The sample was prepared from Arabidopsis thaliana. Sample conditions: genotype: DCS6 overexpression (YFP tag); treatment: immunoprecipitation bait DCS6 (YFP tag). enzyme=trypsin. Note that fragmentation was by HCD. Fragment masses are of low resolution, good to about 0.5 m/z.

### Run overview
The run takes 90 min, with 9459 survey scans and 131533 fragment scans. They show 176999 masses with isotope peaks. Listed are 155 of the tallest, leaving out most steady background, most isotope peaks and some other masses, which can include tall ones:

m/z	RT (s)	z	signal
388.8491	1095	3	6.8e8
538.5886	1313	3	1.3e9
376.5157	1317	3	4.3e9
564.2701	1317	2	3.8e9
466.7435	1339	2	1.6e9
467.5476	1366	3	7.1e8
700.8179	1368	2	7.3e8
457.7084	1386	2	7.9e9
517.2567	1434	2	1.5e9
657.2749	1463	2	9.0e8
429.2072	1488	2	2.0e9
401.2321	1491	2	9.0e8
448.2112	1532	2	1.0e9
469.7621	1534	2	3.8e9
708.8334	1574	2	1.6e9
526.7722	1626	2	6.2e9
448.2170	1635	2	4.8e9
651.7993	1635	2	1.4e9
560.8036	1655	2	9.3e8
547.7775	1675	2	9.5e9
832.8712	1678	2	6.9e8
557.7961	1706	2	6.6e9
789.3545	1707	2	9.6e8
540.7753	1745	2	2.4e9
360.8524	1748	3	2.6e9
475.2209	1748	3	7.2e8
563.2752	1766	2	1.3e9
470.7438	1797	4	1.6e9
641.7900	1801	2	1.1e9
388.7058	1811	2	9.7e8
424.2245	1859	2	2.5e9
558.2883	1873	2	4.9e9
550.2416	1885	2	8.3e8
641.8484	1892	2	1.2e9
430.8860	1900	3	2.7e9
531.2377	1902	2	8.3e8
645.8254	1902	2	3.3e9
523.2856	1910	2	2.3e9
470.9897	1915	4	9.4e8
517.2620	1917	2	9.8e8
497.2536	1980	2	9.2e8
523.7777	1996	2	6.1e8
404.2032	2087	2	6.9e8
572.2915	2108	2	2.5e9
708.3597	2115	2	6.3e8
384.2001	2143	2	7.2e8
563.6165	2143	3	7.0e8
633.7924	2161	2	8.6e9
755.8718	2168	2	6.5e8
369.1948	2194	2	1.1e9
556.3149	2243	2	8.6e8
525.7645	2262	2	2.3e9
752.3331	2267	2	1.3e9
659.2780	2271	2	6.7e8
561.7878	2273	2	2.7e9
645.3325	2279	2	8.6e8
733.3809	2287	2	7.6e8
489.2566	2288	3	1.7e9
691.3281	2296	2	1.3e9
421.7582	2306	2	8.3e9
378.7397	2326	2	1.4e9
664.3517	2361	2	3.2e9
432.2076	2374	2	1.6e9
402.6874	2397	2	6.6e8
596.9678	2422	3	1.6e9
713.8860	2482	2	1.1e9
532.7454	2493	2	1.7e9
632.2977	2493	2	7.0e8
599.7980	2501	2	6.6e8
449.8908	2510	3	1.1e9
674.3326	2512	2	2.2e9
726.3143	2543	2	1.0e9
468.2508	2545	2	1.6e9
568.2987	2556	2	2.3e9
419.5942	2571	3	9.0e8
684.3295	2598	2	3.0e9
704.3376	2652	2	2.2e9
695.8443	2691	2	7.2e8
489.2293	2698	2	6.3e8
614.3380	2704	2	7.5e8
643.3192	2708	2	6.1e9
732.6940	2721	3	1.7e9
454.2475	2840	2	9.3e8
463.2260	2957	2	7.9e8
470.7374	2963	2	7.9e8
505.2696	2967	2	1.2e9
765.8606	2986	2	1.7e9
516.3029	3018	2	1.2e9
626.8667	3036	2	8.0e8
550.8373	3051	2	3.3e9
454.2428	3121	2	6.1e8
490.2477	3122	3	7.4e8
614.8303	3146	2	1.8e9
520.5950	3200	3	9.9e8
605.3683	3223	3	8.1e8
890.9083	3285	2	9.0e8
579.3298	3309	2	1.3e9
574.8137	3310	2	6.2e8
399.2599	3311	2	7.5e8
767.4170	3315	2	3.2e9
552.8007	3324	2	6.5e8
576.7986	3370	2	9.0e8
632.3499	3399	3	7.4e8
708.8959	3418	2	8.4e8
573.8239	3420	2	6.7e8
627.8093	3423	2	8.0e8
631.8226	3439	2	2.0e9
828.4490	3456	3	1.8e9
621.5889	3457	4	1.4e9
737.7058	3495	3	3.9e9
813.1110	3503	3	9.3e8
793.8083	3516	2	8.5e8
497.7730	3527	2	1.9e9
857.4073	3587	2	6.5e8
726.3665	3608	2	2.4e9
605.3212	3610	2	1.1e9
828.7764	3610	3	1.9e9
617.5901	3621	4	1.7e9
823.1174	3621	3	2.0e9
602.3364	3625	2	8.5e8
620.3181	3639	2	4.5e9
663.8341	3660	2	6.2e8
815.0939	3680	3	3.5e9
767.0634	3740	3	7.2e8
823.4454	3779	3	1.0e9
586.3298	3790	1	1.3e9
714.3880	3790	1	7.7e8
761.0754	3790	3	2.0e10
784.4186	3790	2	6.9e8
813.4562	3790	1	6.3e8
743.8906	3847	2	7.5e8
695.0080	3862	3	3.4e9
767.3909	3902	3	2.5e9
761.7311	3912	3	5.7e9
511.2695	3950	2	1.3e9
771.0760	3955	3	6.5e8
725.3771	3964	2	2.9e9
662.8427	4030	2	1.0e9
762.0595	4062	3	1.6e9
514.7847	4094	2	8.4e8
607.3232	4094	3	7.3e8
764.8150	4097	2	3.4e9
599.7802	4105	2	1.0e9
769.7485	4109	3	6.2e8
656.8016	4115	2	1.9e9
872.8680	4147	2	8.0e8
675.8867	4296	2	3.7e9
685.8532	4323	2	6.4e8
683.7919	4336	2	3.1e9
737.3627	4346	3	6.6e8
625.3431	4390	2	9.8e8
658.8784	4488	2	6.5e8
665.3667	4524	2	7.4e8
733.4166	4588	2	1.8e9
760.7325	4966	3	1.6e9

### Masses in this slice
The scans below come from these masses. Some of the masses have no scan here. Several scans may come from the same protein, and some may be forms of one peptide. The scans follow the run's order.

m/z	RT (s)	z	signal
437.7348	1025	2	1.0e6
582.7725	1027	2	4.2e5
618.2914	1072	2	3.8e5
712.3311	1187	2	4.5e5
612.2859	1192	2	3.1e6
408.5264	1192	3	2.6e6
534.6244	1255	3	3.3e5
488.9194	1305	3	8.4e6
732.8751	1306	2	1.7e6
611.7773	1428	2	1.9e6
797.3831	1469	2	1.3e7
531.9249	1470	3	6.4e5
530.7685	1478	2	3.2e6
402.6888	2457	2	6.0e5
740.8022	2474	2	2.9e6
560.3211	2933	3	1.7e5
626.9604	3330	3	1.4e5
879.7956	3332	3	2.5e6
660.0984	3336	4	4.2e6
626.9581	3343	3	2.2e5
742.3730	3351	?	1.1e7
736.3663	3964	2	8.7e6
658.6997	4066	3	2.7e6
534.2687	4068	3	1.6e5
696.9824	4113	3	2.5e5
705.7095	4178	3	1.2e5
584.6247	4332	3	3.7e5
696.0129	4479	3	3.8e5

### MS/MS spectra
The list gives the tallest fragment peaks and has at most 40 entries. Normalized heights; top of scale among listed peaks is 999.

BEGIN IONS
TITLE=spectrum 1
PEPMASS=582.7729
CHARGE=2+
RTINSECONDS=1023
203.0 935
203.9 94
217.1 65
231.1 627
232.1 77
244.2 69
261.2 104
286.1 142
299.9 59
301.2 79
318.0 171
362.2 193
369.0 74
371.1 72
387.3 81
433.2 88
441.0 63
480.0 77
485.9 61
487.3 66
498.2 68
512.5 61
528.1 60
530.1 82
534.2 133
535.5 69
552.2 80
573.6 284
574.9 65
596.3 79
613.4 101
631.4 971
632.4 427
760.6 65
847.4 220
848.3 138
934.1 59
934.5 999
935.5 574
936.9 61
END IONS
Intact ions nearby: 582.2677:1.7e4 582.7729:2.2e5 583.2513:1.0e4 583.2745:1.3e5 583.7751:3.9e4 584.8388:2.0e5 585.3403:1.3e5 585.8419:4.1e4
Suggested sequence: TESSEPTATNK
How sure: very strong, 99%
Also possible: nothing close
Labelled peaks: y2 = 261.2; y3 = 362.2; y4 = 433.2; y6 = 631.4; y8 = 847.4; y9 = 934.5; b2 = 231.1; b3 = 318.0; b5 = 534.2; y2-NH3 = 244.2; b4-H2O = 387.3; a2 = 203.0; prec-H2O^2 = 573.6; y6 isotope = 632.4; y8 isotope = 848.3; y9 isotope = 935.5

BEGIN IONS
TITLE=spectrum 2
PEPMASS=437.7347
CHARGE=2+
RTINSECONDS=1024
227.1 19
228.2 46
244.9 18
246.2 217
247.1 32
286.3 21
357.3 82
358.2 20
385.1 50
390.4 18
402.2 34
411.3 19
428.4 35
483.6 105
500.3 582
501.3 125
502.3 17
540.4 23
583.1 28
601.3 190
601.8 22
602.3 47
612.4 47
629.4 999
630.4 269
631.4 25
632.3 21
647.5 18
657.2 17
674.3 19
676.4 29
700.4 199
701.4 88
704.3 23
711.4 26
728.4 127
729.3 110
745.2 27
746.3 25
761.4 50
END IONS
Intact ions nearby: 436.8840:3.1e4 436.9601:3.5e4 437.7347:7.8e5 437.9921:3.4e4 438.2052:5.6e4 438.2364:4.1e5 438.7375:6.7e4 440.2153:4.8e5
Suggested sequence: REVDEVK
How sure: moderate, 70%
Also possible: nothing close
Labelled peaks: y2 = 246.2; b3 = 385.1; b4 = 500.3; b5 = 629.4; b6 = 728.4; y2-H2O = 228.2; b5-NH3 = 612.4; b6-NH3 = 711.4; a3 = 357.3; a5 = 601.3; y6-H2O or a6 = 700.4; b4 isotope = 501.3; b5 isotope = 630.4

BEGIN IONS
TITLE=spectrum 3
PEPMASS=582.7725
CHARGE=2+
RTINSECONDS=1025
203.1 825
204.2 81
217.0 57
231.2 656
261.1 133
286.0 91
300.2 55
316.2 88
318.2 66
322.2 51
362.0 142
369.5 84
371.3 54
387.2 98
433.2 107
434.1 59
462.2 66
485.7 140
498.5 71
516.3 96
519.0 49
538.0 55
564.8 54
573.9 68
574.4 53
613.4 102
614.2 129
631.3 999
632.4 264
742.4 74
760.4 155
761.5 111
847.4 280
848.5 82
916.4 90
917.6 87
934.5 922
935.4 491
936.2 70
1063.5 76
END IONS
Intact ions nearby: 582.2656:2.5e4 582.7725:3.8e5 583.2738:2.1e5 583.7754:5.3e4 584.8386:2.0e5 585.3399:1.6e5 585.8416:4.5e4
The same precursor as scan 1 and at about the same time. The peaks in common include that scan's b2, b3, y2, y4, y6, y8 and y9.
Suggested sequence: TESSEPTATNK
How sure: very strong, 99%
Also possible: nothing close
Labelled peaks: y2 = 261.1; y4 = 433.2; y6 = 631.3; y6^2 = 316.2; y7 = 760.4; y8 = 847.4; y9 = 934.5; y10 = 1063.5; b2 = 231.2; b3 = 318.2; y5-H2O = 516.3; y6-H2O = 613.4; y7-H2O = 742.4; y9-H2O = 916.4; b3-H2O = 300.2; b4-H2O = 387.2; a2 = 203.1; prec-H2O^2 = 573.9; y6 isotope = 632.4; y8 isotope = 848.5; y9 isotope = 935.4

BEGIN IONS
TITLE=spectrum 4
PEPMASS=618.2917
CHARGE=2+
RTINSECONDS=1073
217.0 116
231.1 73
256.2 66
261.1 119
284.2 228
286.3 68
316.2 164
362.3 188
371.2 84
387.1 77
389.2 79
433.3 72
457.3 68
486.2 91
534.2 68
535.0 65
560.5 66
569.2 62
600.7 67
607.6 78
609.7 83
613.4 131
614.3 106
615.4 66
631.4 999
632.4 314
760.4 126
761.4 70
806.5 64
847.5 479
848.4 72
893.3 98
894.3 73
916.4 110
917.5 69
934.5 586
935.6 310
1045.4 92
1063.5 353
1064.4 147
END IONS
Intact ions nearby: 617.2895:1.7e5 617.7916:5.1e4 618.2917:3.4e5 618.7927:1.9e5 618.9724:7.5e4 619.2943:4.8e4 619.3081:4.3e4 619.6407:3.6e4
Against scan 1, this peptide measures about 71.04 Da heavier. Shared peaks include scan 1's y2, y3, y4, y6, y8 and y9. Shifted by that mass: that scan's b3 to 389.2 (b4 here).
Suggested sequence: ATESSEPTATNK
How sure: very strong, 99%
Also possible: nothing close
Labelled peaks: y2 = 261.1; y3 = 362.3; y4 = 433.3; y5 = 534.2; y6 = 631.4; y6^2 = 316.2; y7 = 760.4; y8 = 847.5; y9 = 934.5; y10 = 1063.5; b4 = 389.2; y6-H2O = 613.4; y9-H2O = 916.4; y10-H2O = 1045.4; b3-H2O = 284.2; b4-H2O = 371.2; y6 isotope = 632.4; y7 isotope = 761.4; y8 isotope = 848.4; y9 isotope = 935.6; y10 isotope = 1064.4

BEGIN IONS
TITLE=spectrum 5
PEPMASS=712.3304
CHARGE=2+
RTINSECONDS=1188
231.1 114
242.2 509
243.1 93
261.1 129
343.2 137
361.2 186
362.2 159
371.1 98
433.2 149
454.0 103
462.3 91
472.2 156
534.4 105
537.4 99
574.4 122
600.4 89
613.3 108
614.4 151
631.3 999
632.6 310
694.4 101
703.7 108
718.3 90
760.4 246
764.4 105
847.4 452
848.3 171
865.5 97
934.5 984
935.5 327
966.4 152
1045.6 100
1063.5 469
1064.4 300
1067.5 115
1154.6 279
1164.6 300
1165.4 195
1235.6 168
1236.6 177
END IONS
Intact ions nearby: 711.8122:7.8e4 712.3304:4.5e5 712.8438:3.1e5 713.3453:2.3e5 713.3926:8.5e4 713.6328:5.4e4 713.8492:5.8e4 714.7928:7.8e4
Compared with scan 4, the neutral mass is about 188.08 Da heavier. Recurring here: scan 4's y2, y4, y5, y6, y7, y8, y9 and y10.
Suggested sequence: TSATESSEPTATNK
How sure: very strong, 99%
Also possible: nothing close
Labelled peaks: y2 = 261.1; y4 = 433.2; y5 = 534.4; y6 = 631.3; y7 = 760.4; y8 = 847.4; y9 = 934.5; y10 = 1063.5; y11 = 1164.6; y12 = 1235.6; b4 = 361.2; y6-H2O = 613.3; y6-NH3 = 614.4; b3-H2O = 242.2; b4-H2O = 343.2; b5-H2O = 472.2; a5 = 462.3; y8 isotope = 848.3; y9 isotope = 935.5; y10 isotope = 1064.4; y11 isotope = 1165.4

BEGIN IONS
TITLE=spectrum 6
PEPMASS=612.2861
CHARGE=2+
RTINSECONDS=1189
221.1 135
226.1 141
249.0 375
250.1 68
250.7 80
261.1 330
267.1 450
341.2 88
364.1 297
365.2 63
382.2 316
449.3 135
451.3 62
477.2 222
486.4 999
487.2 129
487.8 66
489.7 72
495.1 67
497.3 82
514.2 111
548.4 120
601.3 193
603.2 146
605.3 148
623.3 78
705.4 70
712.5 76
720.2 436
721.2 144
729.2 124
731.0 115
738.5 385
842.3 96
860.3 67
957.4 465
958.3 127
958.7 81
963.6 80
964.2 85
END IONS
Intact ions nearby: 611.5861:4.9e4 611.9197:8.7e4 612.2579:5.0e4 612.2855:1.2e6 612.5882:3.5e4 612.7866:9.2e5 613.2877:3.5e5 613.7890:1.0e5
Suggested sequence: EHDLQDPQNK
How sure: very strong, 99%
Also possible: nothing close
Labelled peaks: y2 = 261.1; y4 = 486.4; y5 = 601.3; y6 = 729.2; y7 = 842.3; y8 = 957.4; b2 = 267.1; b3 = 382.2; b4 = 495.1; b5 = 623.3; b6 = 738.5; b8 = 963.6; y6-NH3 = 712.5; b2-H2O = 249.0; b3-H2O = 364.1; b4-H2O = 477.2; b5-H2O = 605.3; b6-H2O = 720.2; prec-H2O^2 = 603.2; y4 isotope = 487.2; b6-H2O isotope = 721.2; y8 isotope = 958.3

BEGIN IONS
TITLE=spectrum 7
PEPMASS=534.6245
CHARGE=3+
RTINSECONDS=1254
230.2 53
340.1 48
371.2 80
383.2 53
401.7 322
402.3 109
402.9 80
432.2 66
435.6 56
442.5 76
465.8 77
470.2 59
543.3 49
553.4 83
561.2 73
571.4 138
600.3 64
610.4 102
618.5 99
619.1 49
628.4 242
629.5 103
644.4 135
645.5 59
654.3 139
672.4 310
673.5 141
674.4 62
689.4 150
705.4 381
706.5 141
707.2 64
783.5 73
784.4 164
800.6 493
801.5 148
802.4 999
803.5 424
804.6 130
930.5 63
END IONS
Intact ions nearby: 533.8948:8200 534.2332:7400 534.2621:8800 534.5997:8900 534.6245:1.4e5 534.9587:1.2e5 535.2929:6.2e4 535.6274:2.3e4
Suggested sequence: RTIVTTKPSGEQER
How sure: very strong, 99%
Also possible: nothing close
Labelled peaks: y3 = 432.2; y4 = 561.2; y5 = 618.5; y6 = 705.4; y7 = 802.4; y7^2 = 401.7; y8 = 930.5; y8^2 = 465.8; b3 = 371.2; b5 = 571.4; b6 = 672.4; b7 = 800.6; y4-H2O = 543.3; y5-H2O = 600.3; y7-H2O = 784.4; b5-H2O = 553.4; b6-H2O = 654.3; b7-NH3 = 783.5; a2 = 230.2; a6 = 644.4; b6 isotope = 673.5; y6 isotope = 706.5; b7 isotope = 801.5; y7 isotope = 803.5

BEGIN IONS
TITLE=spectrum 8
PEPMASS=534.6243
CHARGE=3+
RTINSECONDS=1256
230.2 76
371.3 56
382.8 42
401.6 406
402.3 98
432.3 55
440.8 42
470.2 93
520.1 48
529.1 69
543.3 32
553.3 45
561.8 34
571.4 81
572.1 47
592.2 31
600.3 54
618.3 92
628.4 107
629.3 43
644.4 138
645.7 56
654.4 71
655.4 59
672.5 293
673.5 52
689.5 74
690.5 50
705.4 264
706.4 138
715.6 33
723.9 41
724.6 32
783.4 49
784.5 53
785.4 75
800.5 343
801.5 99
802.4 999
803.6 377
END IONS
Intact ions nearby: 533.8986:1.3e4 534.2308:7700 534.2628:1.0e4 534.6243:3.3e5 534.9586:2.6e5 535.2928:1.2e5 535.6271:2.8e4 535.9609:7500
The same precursor as scan 7 and at about the same time. The peaks in common include scan 7's b5, b6, b7, y3, y5, y6, y7 and y7^2.
Suggested sequence: RTIVTTKPSGEQER
How sure: very strong, 99%
Also possible: nothing close
Labelled peaks: y3 = 432.3; y5 = 618.3; y6 = 705.4; y7 = 802.4; y7^2 = 401.6; b3 = 371.3; b4 = 470.2; b5 = 571.4; b6 = 672.5; b7 = 800.5; y4-H2O = 543.3; y5-H2O = 600.3; a2 = 230.2; a6 = 644.4; b6 isotope = 673.5; y6 isotope = 706.4; b7 isotope = 801.5; y7 isotope = 803.6

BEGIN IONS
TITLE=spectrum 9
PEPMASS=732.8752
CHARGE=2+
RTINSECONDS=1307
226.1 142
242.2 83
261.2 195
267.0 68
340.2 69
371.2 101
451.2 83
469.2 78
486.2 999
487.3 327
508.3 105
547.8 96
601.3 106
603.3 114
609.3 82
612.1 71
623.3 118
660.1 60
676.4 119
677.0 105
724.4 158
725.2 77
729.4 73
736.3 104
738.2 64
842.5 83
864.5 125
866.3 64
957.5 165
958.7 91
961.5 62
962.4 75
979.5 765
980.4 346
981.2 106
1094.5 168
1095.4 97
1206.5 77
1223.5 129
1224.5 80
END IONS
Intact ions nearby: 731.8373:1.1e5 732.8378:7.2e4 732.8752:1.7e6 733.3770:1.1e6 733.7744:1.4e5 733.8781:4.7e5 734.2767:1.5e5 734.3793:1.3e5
Compared with scan 6, the neutral mass is about 241.18 Da heavier. The peaks in common include that scan's y2, y4, y5, y6, y7 and y8. Moved by the same mass: scan 6's b2 to 508.3 (b4 here), b3 to 623.3 (b5 here), b4 to 736.3 (b6 here), b5 to 864.5 (b7 here), b6 to 979.5 (b8 here).
Suggested sequence: IKEHDLQDPQNK
How sure: very strong, 99%
Also possible: nothing close
Labelled peaks: y2 = 261.2; y4 = 486.2; y5 = 601.3; y6 = 729.4; y7 = 842.5; y8 = 957.5; y9 = 1094.5; y9^2 = 547.8; y10 = 1223.5; y10^2 = 612.1; y11^2 = 676.4; b2 = 242.2; b3 = 371.2; b4 = 508.3; b5 = 623.3; b6 = 736.3; b7 = 864.5; b8 = 979.5; y4-NH3 = 469.2; y10-NH3 = 1206.5; b8-H2O = 961.5; b8-NH3 = 962.4; y10-H2O^2 or b10^2 = 603.3; y4 isotope = 487.3; b8 isotope = 980.4; y9 isotope = 1095.4; y10 isotope = 1224.5

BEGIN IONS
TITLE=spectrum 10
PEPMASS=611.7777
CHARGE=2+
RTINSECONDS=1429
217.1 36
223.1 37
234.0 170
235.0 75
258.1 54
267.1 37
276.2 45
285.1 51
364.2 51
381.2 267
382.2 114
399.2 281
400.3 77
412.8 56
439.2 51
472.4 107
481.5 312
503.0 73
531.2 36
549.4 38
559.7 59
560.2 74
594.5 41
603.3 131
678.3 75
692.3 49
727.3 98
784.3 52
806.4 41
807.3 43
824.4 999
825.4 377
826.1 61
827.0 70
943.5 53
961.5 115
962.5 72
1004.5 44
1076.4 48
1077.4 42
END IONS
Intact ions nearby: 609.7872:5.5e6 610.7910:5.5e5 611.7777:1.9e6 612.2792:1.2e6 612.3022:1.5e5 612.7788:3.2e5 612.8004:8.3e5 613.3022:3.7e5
Suggested sequence: NFHPSNSYEK
How sure: very strong, 99%
Also possible: nothing close
Labelled peaks: y2 = 276.2; y3 = 439.2; y6 = 727.3; y6^2 = 364.2; y7 = 824.4; y7^2 = 412.8; y8 = 961.5; y8^2 = 481.5; b3 = 399.2; b7 = 784.3; b9 = 1076.4; y2-H2O = 258.1; y7-H2O = 806.4; y7-NH3 = 807.3; y8-H2O = 943.5; y8-H2O^2 = 472.4; b3-H2O = 381.2; a2 = 234.0; b3 isotope = 400.3; y7 isotope = 825.4; y8 isotope = 962.5

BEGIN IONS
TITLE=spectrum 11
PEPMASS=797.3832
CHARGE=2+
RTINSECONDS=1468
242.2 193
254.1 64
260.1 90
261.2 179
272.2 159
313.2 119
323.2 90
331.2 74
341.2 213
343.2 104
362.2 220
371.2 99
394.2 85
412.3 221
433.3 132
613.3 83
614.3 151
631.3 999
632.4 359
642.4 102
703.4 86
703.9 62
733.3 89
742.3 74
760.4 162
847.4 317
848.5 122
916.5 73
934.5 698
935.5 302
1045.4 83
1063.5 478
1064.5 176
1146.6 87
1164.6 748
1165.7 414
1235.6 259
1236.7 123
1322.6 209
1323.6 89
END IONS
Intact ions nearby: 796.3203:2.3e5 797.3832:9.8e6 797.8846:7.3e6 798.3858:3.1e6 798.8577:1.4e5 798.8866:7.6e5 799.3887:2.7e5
Against scan 5, the neutral mass is about 170.11 Da heavier. Shared peaks include scan 5's y4, y6, y7, y8, y9, y10, y11 and y12.
Suggested sequence: AVTSATESSEPTATNK
How sure: very strong, 99%
Also possible: nothing close
Labelled peaks: y2 = 261.2; y3 = 362.2; y4 = 433.3; y6 = 631.3; y7 = 760.4; y8 = 847.4; y9 = 934.5; y10 = 1063.5; y11 = 1164.6; y12 = 1235.6; y13 = 1322.6; b3 = 272.2; y6-NH3 = 614.3; y7-H2O = 742.3; y9-H2O = 916.5; y11-H2O = 1146.6; y14-H2O^2 = 703.4; b3-H2O = 254.1; b4-H2O = 341.2; b5-H2O = 412.3; b7-H2O = 642.4; a4 = 331.2; y6 isotope = 632.4; y8 isotope = 848.5; y9 isotope = 935.5; y10 isotope = 1064.5; y11 isotope = 1165.7; y12 isotope = 1236.7; y13 isotope = 1323.6

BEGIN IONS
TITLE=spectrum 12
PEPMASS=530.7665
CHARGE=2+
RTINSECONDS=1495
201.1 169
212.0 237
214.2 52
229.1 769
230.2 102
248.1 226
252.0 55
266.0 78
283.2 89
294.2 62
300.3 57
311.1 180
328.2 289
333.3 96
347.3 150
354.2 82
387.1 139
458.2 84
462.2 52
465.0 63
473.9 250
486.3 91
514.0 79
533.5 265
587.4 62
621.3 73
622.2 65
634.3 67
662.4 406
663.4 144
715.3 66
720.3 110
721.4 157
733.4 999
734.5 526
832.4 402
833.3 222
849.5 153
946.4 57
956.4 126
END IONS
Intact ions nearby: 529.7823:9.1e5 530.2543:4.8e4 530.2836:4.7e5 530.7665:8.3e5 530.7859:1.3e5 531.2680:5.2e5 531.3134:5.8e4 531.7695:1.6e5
Suggested sequence: NNVAEADVTK
How sure: very strong, 99%
Also possible: nothing close
Labelled peaks: y2 = 248.1; y3 = 347.3; y4 = 462.2; y5 = 533.5; y6 = 662.4; y7 = 733.4; y8 = 832.4; y9 = 946.4; y9^2 = 473.9; b2 = 229.1; b3 = 328.2; y7-H2O = 715.3; b2-NH3 = 212.0; b3-NH3 = 311.1; a2 = 201.1; a3 = 300.3; y6 isotope = 663.4; y7 isotope = 734.5; y8 isotope = 833.3

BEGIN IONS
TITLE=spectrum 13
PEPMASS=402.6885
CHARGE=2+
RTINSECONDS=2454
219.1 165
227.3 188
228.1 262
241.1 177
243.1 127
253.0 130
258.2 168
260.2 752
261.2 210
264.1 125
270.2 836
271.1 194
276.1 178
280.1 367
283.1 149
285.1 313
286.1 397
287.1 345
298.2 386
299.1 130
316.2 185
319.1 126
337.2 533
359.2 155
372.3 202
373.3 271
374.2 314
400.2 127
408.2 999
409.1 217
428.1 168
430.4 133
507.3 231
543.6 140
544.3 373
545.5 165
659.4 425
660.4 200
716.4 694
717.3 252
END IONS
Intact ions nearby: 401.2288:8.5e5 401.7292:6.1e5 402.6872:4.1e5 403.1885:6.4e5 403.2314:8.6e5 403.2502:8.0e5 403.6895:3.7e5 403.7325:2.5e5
Suggested sequence: unassigned

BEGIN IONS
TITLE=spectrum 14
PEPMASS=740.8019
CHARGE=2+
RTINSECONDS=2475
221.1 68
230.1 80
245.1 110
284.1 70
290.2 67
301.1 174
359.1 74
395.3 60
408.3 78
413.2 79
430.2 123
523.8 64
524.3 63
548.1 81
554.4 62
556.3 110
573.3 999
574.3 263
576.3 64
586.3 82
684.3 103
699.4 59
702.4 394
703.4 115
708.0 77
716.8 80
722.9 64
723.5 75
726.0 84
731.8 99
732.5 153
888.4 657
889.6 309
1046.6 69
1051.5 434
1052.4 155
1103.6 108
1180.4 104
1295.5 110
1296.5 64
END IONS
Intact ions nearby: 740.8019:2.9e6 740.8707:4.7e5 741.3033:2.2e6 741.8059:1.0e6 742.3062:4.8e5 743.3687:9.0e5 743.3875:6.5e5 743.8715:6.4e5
Suggested sequence: ANDEYWEPGEDR
How sure: very strong, 99%
Also possible: nothing close
Labelled peaks: y2 = 290.2; y5 = 573.3; y6 = 702.4; y7 = 888.4; y8 = 1051.5; y9 = 1180.4; y10 = 1295.5; b3 = 301.1; b4 = 430.2; y5-NH3 = 556.3; y6-H2O = 684.3; b3-NH3 = 284.1; b4-NH3 = 413.2; b5-NH3 = 576.3; prec-H2O^2 = 731.8; y5 isotope = 574.3; y6 isotope = 703.4; y7 isotope = 889.6; y8 isotope = 1052.4; y10 isotope = 1296.5

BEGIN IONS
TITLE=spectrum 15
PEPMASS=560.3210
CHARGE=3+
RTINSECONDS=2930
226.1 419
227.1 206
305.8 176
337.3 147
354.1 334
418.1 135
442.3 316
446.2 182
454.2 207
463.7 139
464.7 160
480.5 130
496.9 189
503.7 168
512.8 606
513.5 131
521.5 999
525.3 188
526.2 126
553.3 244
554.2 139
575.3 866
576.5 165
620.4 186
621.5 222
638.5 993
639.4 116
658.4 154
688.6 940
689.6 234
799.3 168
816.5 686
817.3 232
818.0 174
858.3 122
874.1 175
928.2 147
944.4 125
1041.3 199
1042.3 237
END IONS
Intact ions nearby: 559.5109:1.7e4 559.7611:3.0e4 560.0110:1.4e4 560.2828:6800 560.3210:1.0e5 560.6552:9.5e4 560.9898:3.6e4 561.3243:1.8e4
Suggested sequence: LAKEPVPQQLESIAR
How sure: very strong, 99%
Also possible: nothing close
Labelled peaks: y4 = 446.2; y5 = 575.3; y6 = 688.6; y7 = 816.5; y8 = 944.4; y9^2 = 521.5; b4 = 442.3; b6 = 638.5; b6-H2O = 620.4; b6-NH3 = 621.5; y5 isotope = 576.5; b6 isotope = 639.4; y6 isotope = 689.6; y7 isotope = 817.3

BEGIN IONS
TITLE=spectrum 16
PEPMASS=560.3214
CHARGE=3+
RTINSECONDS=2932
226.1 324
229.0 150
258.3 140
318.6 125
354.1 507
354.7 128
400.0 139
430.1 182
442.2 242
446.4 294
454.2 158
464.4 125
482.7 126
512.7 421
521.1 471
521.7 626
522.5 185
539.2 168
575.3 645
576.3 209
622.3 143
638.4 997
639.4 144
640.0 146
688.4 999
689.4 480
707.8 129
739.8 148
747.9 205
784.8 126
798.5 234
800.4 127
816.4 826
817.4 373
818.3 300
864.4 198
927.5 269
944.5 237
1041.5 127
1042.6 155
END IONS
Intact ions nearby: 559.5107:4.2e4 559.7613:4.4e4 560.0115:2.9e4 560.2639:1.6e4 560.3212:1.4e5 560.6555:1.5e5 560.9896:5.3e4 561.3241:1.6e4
The same precursor as scan 15 and at about the same time. The peaks in common include that scan's b4, b6, y4, y5, y6, y7, y8 and y9^2.
Suggested sequence: LAKEPVPQQLESIAR
How sure: very strong, 99%
Also possible: nothing close
Labelled peaks: y4 = 446.4; y5 = 575.3; y6 = 688.4; y7 = 816.4; y8 = 944.5; y9 = 1041.5; y9^2 = 521.7; y13^2 = 747.9; b4 = 442.2; b5 = 539.2; b6 = 638.4; y2-NH3 = 229.0; y8-NH3 = 927.5; y5 isotope = 576.3; b6 isotope = 639.4; y6 isotope = 689.4; y7 isotope = 817.4

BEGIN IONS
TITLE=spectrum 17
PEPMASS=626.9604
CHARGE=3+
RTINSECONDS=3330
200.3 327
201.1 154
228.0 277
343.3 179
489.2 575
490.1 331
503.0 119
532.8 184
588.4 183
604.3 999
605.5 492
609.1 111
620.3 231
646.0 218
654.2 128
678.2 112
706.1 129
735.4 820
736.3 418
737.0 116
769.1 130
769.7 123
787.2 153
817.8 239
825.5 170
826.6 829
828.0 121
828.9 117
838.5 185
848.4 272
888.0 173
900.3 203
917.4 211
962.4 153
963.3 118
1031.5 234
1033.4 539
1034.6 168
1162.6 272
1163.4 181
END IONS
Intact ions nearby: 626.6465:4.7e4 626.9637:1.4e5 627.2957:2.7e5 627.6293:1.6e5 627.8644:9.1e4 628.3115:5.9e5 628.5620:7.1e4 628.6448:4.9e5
Suggested sequence: NIDMDKEANIMDSLNR
How sure: very strong, 99%
Also possible: nothing close
Labelled peaks: y4 = 489.2; y5 = 604.3; y6 = 735.4; y7 = 848.4; y8 = 962.4; y9 = 1033.4; y10 = 1162.6; y11^2 = 646.0; y13^2 = 769.1; y14^2 = 826.6; b2 = 228.0; b3 = 343.3; b8 = 917.4; b9 = 1031.5; a2 = 200.3; y5 isotope = 605.5; y6 isotope = 736.3; y8 isotope = 963.3; y9 isotope = 1034.6

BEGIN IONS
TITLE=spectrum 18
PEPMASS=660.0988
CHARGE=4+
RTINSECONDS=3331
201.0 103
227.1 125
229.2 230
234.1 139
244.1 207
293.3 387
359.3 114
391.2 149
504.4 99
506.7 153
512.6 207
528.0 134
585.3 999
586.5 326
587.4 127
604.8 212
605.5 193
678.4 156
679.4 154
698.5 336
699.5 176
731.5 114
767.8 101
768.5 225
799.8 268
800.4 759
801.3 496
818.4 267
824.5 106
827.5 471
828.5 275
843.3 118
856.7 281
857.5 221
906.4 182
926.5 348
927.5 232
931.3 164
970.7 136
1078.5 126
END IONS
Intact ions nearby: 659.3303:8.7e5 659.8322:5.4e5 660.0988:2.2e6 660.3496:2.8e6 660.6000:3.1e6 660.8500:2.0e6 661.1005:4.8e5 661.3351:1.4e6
Suggested sequence: GIM[Oxidation]KPRPVSPEM[Oxidation]QDIVELPEIAR
How sure: very strong, 99%
Also possible: nothing close
Labelled peaks: y3 = 359.3; y5 = 585.3; y5^2 = 293.3; y6 = 698.5; y7 = 827.5; y8 = 926.5; y19^3 = 731.5; b11^2 = 604.8; b12^2 = 678.4; b14^2 = 799.8; b15^2 = 856.7; b16^2 = 906.4; b17^2 = 970.7; y2-NH3 = 229.2; y5 isotope = 586.5; y8 isotope = 927.5

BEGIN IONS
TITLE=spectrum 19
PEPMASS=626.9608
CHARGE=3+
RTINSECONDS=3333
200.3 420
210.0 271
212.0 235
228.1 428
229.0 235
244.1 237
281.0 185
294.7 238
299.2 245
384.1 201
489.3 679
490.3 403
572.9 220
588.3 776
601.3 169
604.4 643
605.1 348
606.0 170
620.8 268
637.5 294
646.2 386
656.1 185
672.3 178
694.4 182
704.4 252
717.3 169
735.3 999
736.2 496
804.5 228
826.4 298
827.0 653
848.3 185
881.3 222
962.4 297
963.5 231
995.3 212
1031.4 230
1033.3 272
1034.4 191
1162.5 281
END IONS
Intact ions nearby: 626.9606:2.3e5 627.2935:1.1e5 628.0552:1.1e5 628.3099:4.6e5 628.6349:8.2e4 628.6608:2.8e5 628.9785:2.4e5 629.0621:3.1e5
The same precursor as scan 17 and at about the same time. Shared peaks include that scan's y5, y6, y7, y8, y9, y10, y11^2 and y14^2.
Suggested sequence: NIDMDKEANIMDSLNR
How sure: very strong, 99%
Also possible: nothing close
Labelled peaks: y4 = 489.3; y5 = 604.4; y6 = 735.3; y7 = 848.3; y8 = 962.4; y9 = 1033.3; y10 = 1162.5; y11^2 = 646.2; y14^2 = 826.4; b2 = 228.1; b6 = 717.3; b9 = 1031.4; y3-H2O = 384.1; y12-H2O^2 = 694.4; b2-H2O = 210.0; a2 = 200.3; b10^2 or y10-H2O^2 = 572.9; y6 isotope = 736.2; y8 isotope = 963.5; y9 isotope = 1034.4

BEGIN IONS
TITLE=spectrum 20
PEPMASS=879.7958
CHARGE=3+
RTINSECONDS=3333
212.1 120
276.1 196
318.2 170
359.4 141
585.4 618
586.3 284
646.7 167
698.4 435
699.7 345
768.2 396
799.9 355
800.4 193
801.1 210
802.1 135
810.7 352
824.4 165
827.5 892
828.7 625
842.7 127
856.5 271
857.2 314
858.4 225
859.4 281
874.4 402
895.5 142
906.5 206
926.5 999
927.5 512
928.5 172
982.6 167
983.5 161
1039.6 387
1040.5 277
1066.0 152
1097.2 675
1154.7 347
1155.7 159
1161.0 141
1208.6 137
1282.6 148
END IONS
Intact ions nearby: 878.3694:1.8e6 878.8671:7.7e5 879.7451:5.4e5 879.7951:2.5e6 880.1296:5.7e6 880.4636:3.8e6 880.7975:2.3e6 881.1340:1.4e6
The same neutral mass as scan 18, at another charge and at about the same time. The peaks in common include scan 18's b14^2, b15^2, y3, y5, y6, y7 and y8.
Suggested sequence: GIM[Oxidation]KPRPVSPEM[Oxidation]QDIVELPEIAR
How sure: very strong, 99%
Also possible: nothing close
Labelled peaks: y3 = 359.4; y5 = 585.4; y6 = 698.4; y7 = 827.5; y8 = 926.5; y9 = 1039.6; y10 = 1154.7; y11 = 1282.6; y20^2 = 1161.0; b3 = 318.2; b8 = 895.5; b9 = 982.6; b11 = 1208.6; b14^2 = 799.9; b15^2 = 856.5; y5 isotope = 586.3; y8 isotope = 927.5; y9 isotope = 1040.5; y10 isotope = 1155.7

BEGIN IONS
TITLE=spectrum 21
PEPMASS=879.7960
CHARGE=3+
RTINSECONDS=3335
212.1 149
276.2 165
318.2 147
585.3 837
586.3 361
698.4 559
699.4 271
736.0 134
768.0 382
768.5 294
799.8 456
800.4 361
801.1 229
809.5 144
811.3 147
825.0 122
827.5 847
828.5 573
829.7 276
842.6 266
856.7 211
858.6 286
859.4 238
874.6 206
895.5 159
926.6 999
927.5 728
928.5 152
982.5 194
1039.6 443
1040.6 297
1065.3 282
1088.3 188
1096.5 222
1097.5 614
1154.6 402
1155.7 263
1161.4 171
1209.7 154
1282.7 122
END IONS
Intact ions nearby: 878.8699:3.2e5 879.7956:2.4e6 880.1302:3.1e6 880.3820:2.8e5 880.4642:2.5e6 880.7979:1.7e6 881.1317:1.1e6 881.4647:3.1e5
Same neutral mass as scan 18, at another charge and at about the same time. The peaks in common include scan 18's b14^2, b15^2, y5, y6, y7 and y8.
Suggested sequence: GIM[Oxidation]KPRPVSPEM[Oxidation]QDIVELPEIAR
How sure: very strong, 99%
Also possible: nothing close
Labelled peaks: y5 = 585.3; y6 = 698.4; y7 = 827.5; y8 = 926.6; y9 = 1039.6; y10 = 1154.6; y11 = 1282.7; y19^2 = 1096.5; b3 = 318.2; b8 = 895.5; b9 = 982.5; b14^2 = 799.8; b15^2 = 856.7; y5 isotope = 586.3; y8 isotope = 927.5; y9 isotope = 1040.6; y10 isotope = 1155.7

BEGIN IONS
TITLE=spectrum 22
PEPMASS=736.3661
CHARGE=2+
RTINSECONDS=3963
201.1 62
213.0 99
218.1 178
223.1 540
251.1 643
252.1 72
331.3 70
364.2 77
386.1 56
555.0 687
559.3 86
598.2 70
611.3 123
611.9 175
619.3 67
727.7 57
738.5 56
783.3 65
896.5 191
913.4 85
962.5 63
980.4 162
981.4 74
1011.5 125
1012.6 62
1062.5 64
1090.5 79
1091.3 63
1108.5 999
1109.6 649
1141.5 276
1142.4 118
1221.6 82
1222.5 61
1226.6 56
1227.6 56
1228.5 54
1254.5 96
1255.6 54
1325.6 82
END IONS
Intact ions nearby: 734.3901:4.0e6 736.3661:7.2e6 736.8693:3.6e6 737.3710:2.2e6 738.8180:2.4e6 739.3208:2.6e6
Suggested sequence: unknown

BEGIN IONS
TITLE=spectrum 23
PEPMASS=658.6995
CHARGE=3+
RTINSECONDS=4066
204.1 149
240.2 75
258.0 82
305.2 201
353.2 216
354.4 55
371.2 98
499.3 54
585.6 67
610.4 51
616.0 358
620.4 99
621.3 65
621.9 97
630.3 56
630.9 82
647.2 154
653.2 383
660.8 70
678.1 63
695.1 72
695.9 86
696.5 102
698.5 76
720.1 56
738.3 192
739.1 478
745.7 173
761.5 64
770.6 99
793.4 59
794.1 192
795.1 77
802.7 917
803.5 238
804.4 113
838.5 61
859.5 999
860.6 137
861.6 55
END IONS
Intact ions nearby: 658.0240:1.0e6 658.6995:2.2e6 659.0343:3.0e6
Suggested sequence: [Acetyl]-SKLQSEAVREAITTITGK
How sure: very strong, 98%
Also possible: nothing close
Labelled peaks: y2 = 204.1; y3 = 305.2; y6 = 620.4; y12^2 = 630.9; y13^2 = 695.1; y14^2 = 738.3; y15^2 = 802.7; y16^2 = 859.5; y17^3 = 616.0; b2 = 258.0; b3 = 371.2; b4 = 499.3; b12^2 = 678.1; y15-H2O^2 = 793.4; b2-H2O = 240.2; b3-H2O = 353.2; b3-H2O isotope = 354.4

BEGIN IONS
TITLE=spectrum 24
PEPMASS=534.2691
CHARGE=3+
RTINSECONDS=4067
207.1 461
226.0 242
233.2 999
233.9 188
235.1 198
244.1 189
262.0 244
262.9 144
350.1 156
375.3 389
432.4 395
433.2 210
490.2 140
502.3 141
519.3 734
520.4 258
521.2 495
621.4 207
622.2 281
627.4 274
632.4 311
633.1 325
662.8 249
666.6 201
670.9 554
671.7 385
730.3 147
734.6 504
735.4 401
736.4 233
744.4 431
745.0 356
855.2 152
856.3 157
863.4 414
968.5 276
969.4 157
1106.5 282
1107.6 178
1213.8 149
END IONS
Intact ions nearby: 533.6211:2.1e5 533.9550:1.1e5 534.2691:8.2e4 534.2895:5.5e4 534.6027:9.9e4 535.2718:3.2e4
Suggested sequence: LFSFDKELMDLDK
How sure: very strong, 99%
Also possible: nothing close
Labelled peaks: y2 = 262.0; y3 = 375.3; y4 = 490.2; y5 = 621.4; y6 = 734.6; y7 = 863.4; y7^2 = 432.4; y9 = 1106.5; y10^2 = 627.4; y12^2 = 744.4; a2 = 233.2; y9 isotope = 1107.6

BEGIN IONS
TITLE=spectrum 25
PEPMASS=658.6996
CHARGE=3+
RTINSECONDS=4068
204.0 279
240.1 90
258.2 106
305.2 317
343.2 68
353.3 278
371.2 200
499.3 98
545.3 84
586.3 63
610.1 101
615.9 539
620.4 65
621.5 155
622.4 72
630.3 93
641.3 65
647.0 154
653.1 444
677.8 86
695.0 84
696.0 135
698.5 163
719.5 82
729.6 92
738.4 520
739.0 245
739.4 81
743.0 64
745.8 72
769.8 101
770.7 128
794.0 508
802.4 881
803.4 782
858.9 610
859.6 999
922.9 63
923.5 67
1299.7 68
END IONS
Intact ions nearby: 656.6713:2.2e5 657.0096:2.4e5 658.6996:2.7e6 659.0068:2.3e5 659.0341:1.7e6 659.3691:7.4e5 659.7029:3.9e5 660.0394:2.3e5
The same precursor as scan 23 and at about the same time. Shared peaks include that scan's b12^2, y2, y3, y6, y13^2, y14^2, y15^2 and y17^3.
Suggested sequence: [Acetyl]-SKLQSEAVREAITTITGK
How sure: very strong, 99%
Also possible: nothing close
Labelled peaks: y2 = 204.0; y3 = 305.2; y6 = 620.4; y10^2 = 545.3; y12^2 = 630.3; y13^2 = 695.0; y14^2 = 738.4; y15^2 = 802.4; y16^2 = 858.9; y17^2 = 923.5; y17^3 = 615.9; b2 = 258.2; b3 = 371.2; b4 = 499.3; b5 = 586.3; b12^2 = 677.8; y14-H2O^2 = 729.6; b2-H2O = 240.1; b3-H2O = 353.3; b13-H2O^2 = 719.5; b14-H2O^2 = 769.8; a3 = 343.2; b11^2 or y12-H2O^2 = 621.5

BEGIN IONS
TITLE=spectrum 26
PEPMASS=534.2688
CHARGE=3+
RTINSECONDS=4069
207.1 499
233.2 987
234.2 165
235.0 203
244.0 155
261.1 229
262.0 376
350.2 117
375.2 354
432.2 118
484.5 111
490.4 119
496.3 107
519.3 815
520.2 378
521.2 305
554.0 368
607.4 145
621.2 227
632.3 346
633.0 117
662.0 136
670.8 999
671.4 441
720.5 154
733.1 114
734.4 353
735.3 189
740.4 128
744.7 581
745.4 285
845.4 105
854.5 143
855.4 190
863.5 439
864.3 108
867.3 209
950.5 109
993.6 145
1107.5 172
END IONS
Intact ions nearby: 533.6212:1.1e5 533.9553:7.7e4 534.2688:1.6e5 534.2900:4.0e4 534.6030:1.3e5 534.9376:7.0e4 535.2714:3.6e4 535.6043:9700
Same precursor as scan 24 and at about the same time. Recurring here: that scan's y2, y3, y4, y5, y6, y7, y7^2 and y12^2.
Suggested sequence: LFSFDKELMDLDK
How sure: very strong, 99%
Also possible: nothing close
Labelled peaks: y2 = 262.0; y3 = 375.2; y4 = 490.4; y5 = 621.2; y6 = 734.4; y7 = 863.5; y7^2 = 432.2; y8^2 = 496.3; y9^2 = 554.0; y12^2 = 744.7; b2 = 261.1; b7 = 867.3; a2 = 233.2; y6 isotope = 735.3; y7 isotope = 864.3

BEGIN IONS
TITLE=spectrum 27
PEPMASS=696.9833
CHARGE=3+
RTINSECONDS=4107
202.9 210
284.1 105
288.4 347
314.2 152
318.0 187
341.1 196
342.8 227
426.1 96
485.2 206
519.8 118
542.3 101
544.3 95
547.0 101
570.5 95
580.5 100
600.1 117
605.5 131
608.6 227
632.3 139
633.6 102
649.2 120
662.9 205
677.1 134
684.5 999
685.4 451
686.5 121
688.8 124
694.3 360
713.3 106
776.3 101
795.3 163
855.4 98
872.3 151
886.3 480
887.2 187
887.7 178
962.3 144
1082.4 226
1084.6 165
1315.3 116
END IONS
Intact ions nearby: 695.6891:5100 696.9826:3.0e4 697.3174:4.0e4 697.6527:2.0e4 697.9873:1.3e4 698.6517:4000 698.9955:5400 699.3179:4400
Suggested sequence: DSDDNFPTDPVSDPIADLR
How sure: strong, 90%
Also possible: nothing close
Labelled peaks: y2 = 288.4; y6 = 684.5; y6^2 = 342.8; y10 = 1082.4; b2 = 202.9; b3 = 318.0; b5 = 547.0; b6 or b13-H2O^2 = 694.3; y8 or y16^2 = 886.3; y6 isotope = 685.4

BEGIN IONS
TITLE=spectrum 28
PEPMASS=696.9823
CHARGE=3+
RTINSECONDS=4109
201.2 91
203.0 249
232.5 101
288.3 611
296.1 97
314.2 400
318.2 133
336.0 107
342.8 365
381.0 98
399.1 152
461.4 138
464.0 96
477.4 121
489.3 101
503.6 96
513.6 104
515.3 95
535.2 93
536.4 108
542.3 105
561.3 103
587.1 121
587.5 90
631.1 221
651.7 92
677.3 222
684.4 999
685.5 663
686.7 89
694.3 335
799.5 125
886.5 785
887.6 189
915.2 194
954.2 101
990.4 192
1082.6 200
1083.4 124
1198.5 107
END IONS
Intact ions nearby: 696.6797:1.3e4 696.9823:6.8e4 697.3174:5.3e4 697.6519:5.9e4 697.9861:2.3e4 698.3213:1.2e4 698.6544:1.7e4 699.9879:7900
The same precursor as scan 27 and at about the same time. The peaks in common include that scan's b2, b3, y2, y6, y6^2 and y10.
Suggested sequence: DSDDNFPTDPVSDPIADLR
How sure: very strong, 99%
Also possible: nothing close
Labelled peaks: y2 = 288.3; y5 = 587.1; y6 = 684.4; y6^2 = 342.8; y7 = 799.5; y8 = 886.5; y10 = 1082.6; b2 = 203.0; b3 = 318.2; b6 = 694.3; b6-NH3 = 677.3; y8 isotope = 887.6; y10 isotope = 1083.4

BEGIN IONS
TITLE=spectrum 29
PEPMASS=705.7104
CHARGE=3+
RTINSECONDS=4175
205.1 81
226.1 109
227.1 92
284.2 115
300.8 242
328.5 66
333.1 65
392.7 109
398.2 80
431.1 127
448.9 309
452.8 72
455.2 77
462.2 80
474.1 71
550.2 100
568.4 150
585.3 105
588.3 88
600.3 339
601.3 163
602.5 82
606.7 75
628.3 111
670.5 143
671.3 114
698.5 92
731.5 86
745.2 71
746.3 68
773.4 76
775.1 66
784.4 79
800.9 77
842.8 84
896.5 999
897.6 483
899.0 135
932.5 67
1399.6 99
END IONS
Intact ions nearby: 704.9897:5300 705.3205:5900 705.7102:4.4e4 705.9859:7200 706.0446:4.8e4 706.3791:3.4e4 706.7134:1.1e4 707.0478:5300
Suggested sequence: TSISTIIGNFGQPQAPQLSR
How sure: strong, 90%
Also possible: nothing close
Labelled peaks: y5 = 600.3; y5^2 = 300.8; y8 = 896.5; y8^2 = 448.9; y13 = 1399.6; b8 = 773.4; b3-H2O = 284.2; b6-H2O = 585.3; b7-H2O = 698.5; a5 = 462.2; y5 isotope = 601.3; y8 isotope = 897.6

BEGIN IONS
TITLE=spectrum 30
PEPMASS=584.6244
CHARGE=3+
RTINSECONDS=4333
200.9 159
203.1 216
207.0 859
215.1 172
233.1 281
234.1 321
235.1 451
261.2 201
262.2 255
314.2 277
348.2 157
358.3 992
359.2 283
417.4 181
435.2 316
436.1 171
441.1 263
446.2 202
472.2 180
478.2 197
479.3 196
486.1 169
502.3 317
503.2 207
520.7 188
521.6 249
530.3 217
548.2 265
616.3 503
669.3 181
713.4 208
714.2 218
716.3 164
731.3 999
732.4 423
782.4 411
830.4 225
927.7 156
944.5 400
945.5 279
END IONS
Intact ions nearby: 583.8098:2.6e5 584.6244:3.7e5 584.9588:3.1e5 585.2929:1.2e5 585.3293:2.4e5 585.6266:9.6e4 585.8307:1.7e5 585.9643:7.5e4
Suggested sequence: SFAEILFGGVDNGSPGGK
How sure: very strong, 99%
Also possible: nothing close
Labelled peaks: y3 = 261.2; y4 = 358.3; y6 = 502.3; y7 = 616.3; y8 = 731.3; y9 = 830.4; y11 = 944.5; b2 = 235.1; b4 = 435.2; b5 = 548.2; y8-H2O = 713.4; b5-H2O = 530.3; a2 = 207.0; y4 isotope = 359.2; y8 isotope = 732.4; y11 isotope = 945.5

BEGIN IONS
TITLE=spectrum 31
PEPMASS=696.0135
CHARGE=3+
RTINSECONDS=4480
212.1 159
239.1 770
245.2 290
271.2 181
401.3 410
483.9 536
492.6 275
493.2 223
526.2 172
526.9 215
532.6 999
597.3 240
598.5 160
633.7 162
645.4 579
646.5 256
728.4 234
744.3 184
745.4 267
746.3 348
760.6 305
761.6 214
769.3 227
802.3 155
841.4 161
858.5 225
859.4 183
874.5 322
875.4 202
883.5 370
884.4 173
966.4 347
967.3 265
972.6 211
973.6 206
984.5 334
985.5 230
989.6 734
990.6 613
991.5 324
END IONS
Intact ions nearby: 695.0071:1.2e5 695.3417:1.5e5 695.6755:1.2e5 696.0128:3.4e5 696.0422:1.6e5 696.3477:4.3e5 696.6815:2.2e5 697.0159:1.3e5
Suggested sequence: no reliable match

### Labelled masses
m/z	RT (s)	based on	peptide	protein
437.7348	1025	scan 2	REVDEVK (uncertain)	-
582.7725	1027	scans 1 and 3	TESSEPTATNK	DM2 domain-containing protein (A0A5S9WY68)
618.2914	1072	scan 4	ATESSEPTATNK	DM2 domain-containing protein (A0A5S9WY68)
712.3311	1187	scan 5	TSATESSEPTATNK	DM2 domain-containing protein (A0A5S9WY68)
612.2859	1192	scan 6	EHDLQDPQNK	DM2 domain-containing protein (A0A5S9WY68)
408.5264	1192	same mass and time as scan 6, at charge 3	EHDLQDPQNK	DM2 domain-containing protein (A0A5S9WY68)
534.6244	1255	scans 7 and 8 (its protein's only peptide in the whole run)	RTIVTTKPSGEQER	VAL1 (rests on one peptide)
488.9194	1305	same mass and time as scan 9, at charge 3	IKEHDLQDPQNK	DM2 domain-containing protein (A0A5S9WY68)
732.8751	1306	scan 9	IKEHDLQDPQNK	DM2 domain-containing protein (A0A5S9WY68)
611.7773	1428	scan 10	NFHPSNSYEK	SBE3
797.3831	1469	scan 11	AVTSATESSEPTATNK	DM2 domain-containing protein (A0A5S9WY68)
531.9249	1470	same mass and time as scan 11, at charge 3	AVTSATESSEPTATNK	DM2 domain-containing protein (A0A5S9WY68)
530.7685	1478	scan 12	NNVAEADVTK	REC3
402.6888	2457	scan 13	no label	-
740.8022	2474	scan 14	ANDEYWEPGEDR	SBE3
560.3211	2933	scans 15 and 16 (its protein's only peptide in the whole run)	LAKEPVPQQLESIAR	hypothetical protein (A0A7G2EJ78) (rests on one peptide)
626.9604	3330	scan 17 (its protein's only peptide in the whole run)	NIDMDKEANIMDSLNR	F15K9.15 (rests on one peptide)
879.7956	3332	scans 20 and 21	GIM[Oxidation]KPRPVSPEM[Oxidation]QDIVELPEIAR	DM2 domain-containing protein (A0A5S9WY68)
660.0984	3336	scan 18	GIM[Oxidation]KPRPVSPEM[Oxidation]QDIVELPEIAR	DM2 domain-containing protein (A0A5S9WY68)
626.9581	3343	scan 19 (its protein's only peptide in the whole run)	NIDMDKEANIMDSLNR	F15K9.15 (rests on one peptide)
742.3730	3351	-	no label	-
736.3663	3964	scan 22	no label	-
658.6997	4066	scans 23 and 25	[Acetyl]-SKLQSEAVREAITTITGK	RPL10AA
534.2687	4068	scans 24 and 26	LFSFDKELMDLDK	SBE3
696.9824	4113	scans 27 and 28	DSDDNFPTDPVSDPIADLR	C2 NT-type domain-containing protein (A0A654F4D9)
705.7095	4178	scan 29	TSISTIIGNFGQPQAPQLSR	C2 NT-type domain-containing protein (A0A654F4D9)
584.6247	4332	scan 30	SFAEILFGGVDNGSPGGK	SBE3
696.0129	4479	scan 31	no label	-

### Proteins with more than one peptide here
- Scans 1, 3, 4, 5, 6, 9, 11, 18, 20 and 21: 7 peptides of DM2 domain-containing protein (At2g14880, A0A5S9WY68). These scans cover residues 44-59, 64-86 and 97-108 of its 141 residues.
- Scans 10, 14, 24, 26 and 30: 4 peptides of 1,4-alpha-glucan-branching enzyme 3, chloroplastic/amyloplastic (SBE3, D2WL32). These scans cover residues 215-226, 690-707, 775-787 and 821-830 of its 899 residues.
- Scans 27, 28 and 29: 2 peptides of C2 NT-type domain-containing protein (AN1_LOCUS11444, A0A654F4D9). These scans cover residues 682-700 and 844-863 of its 921 residues.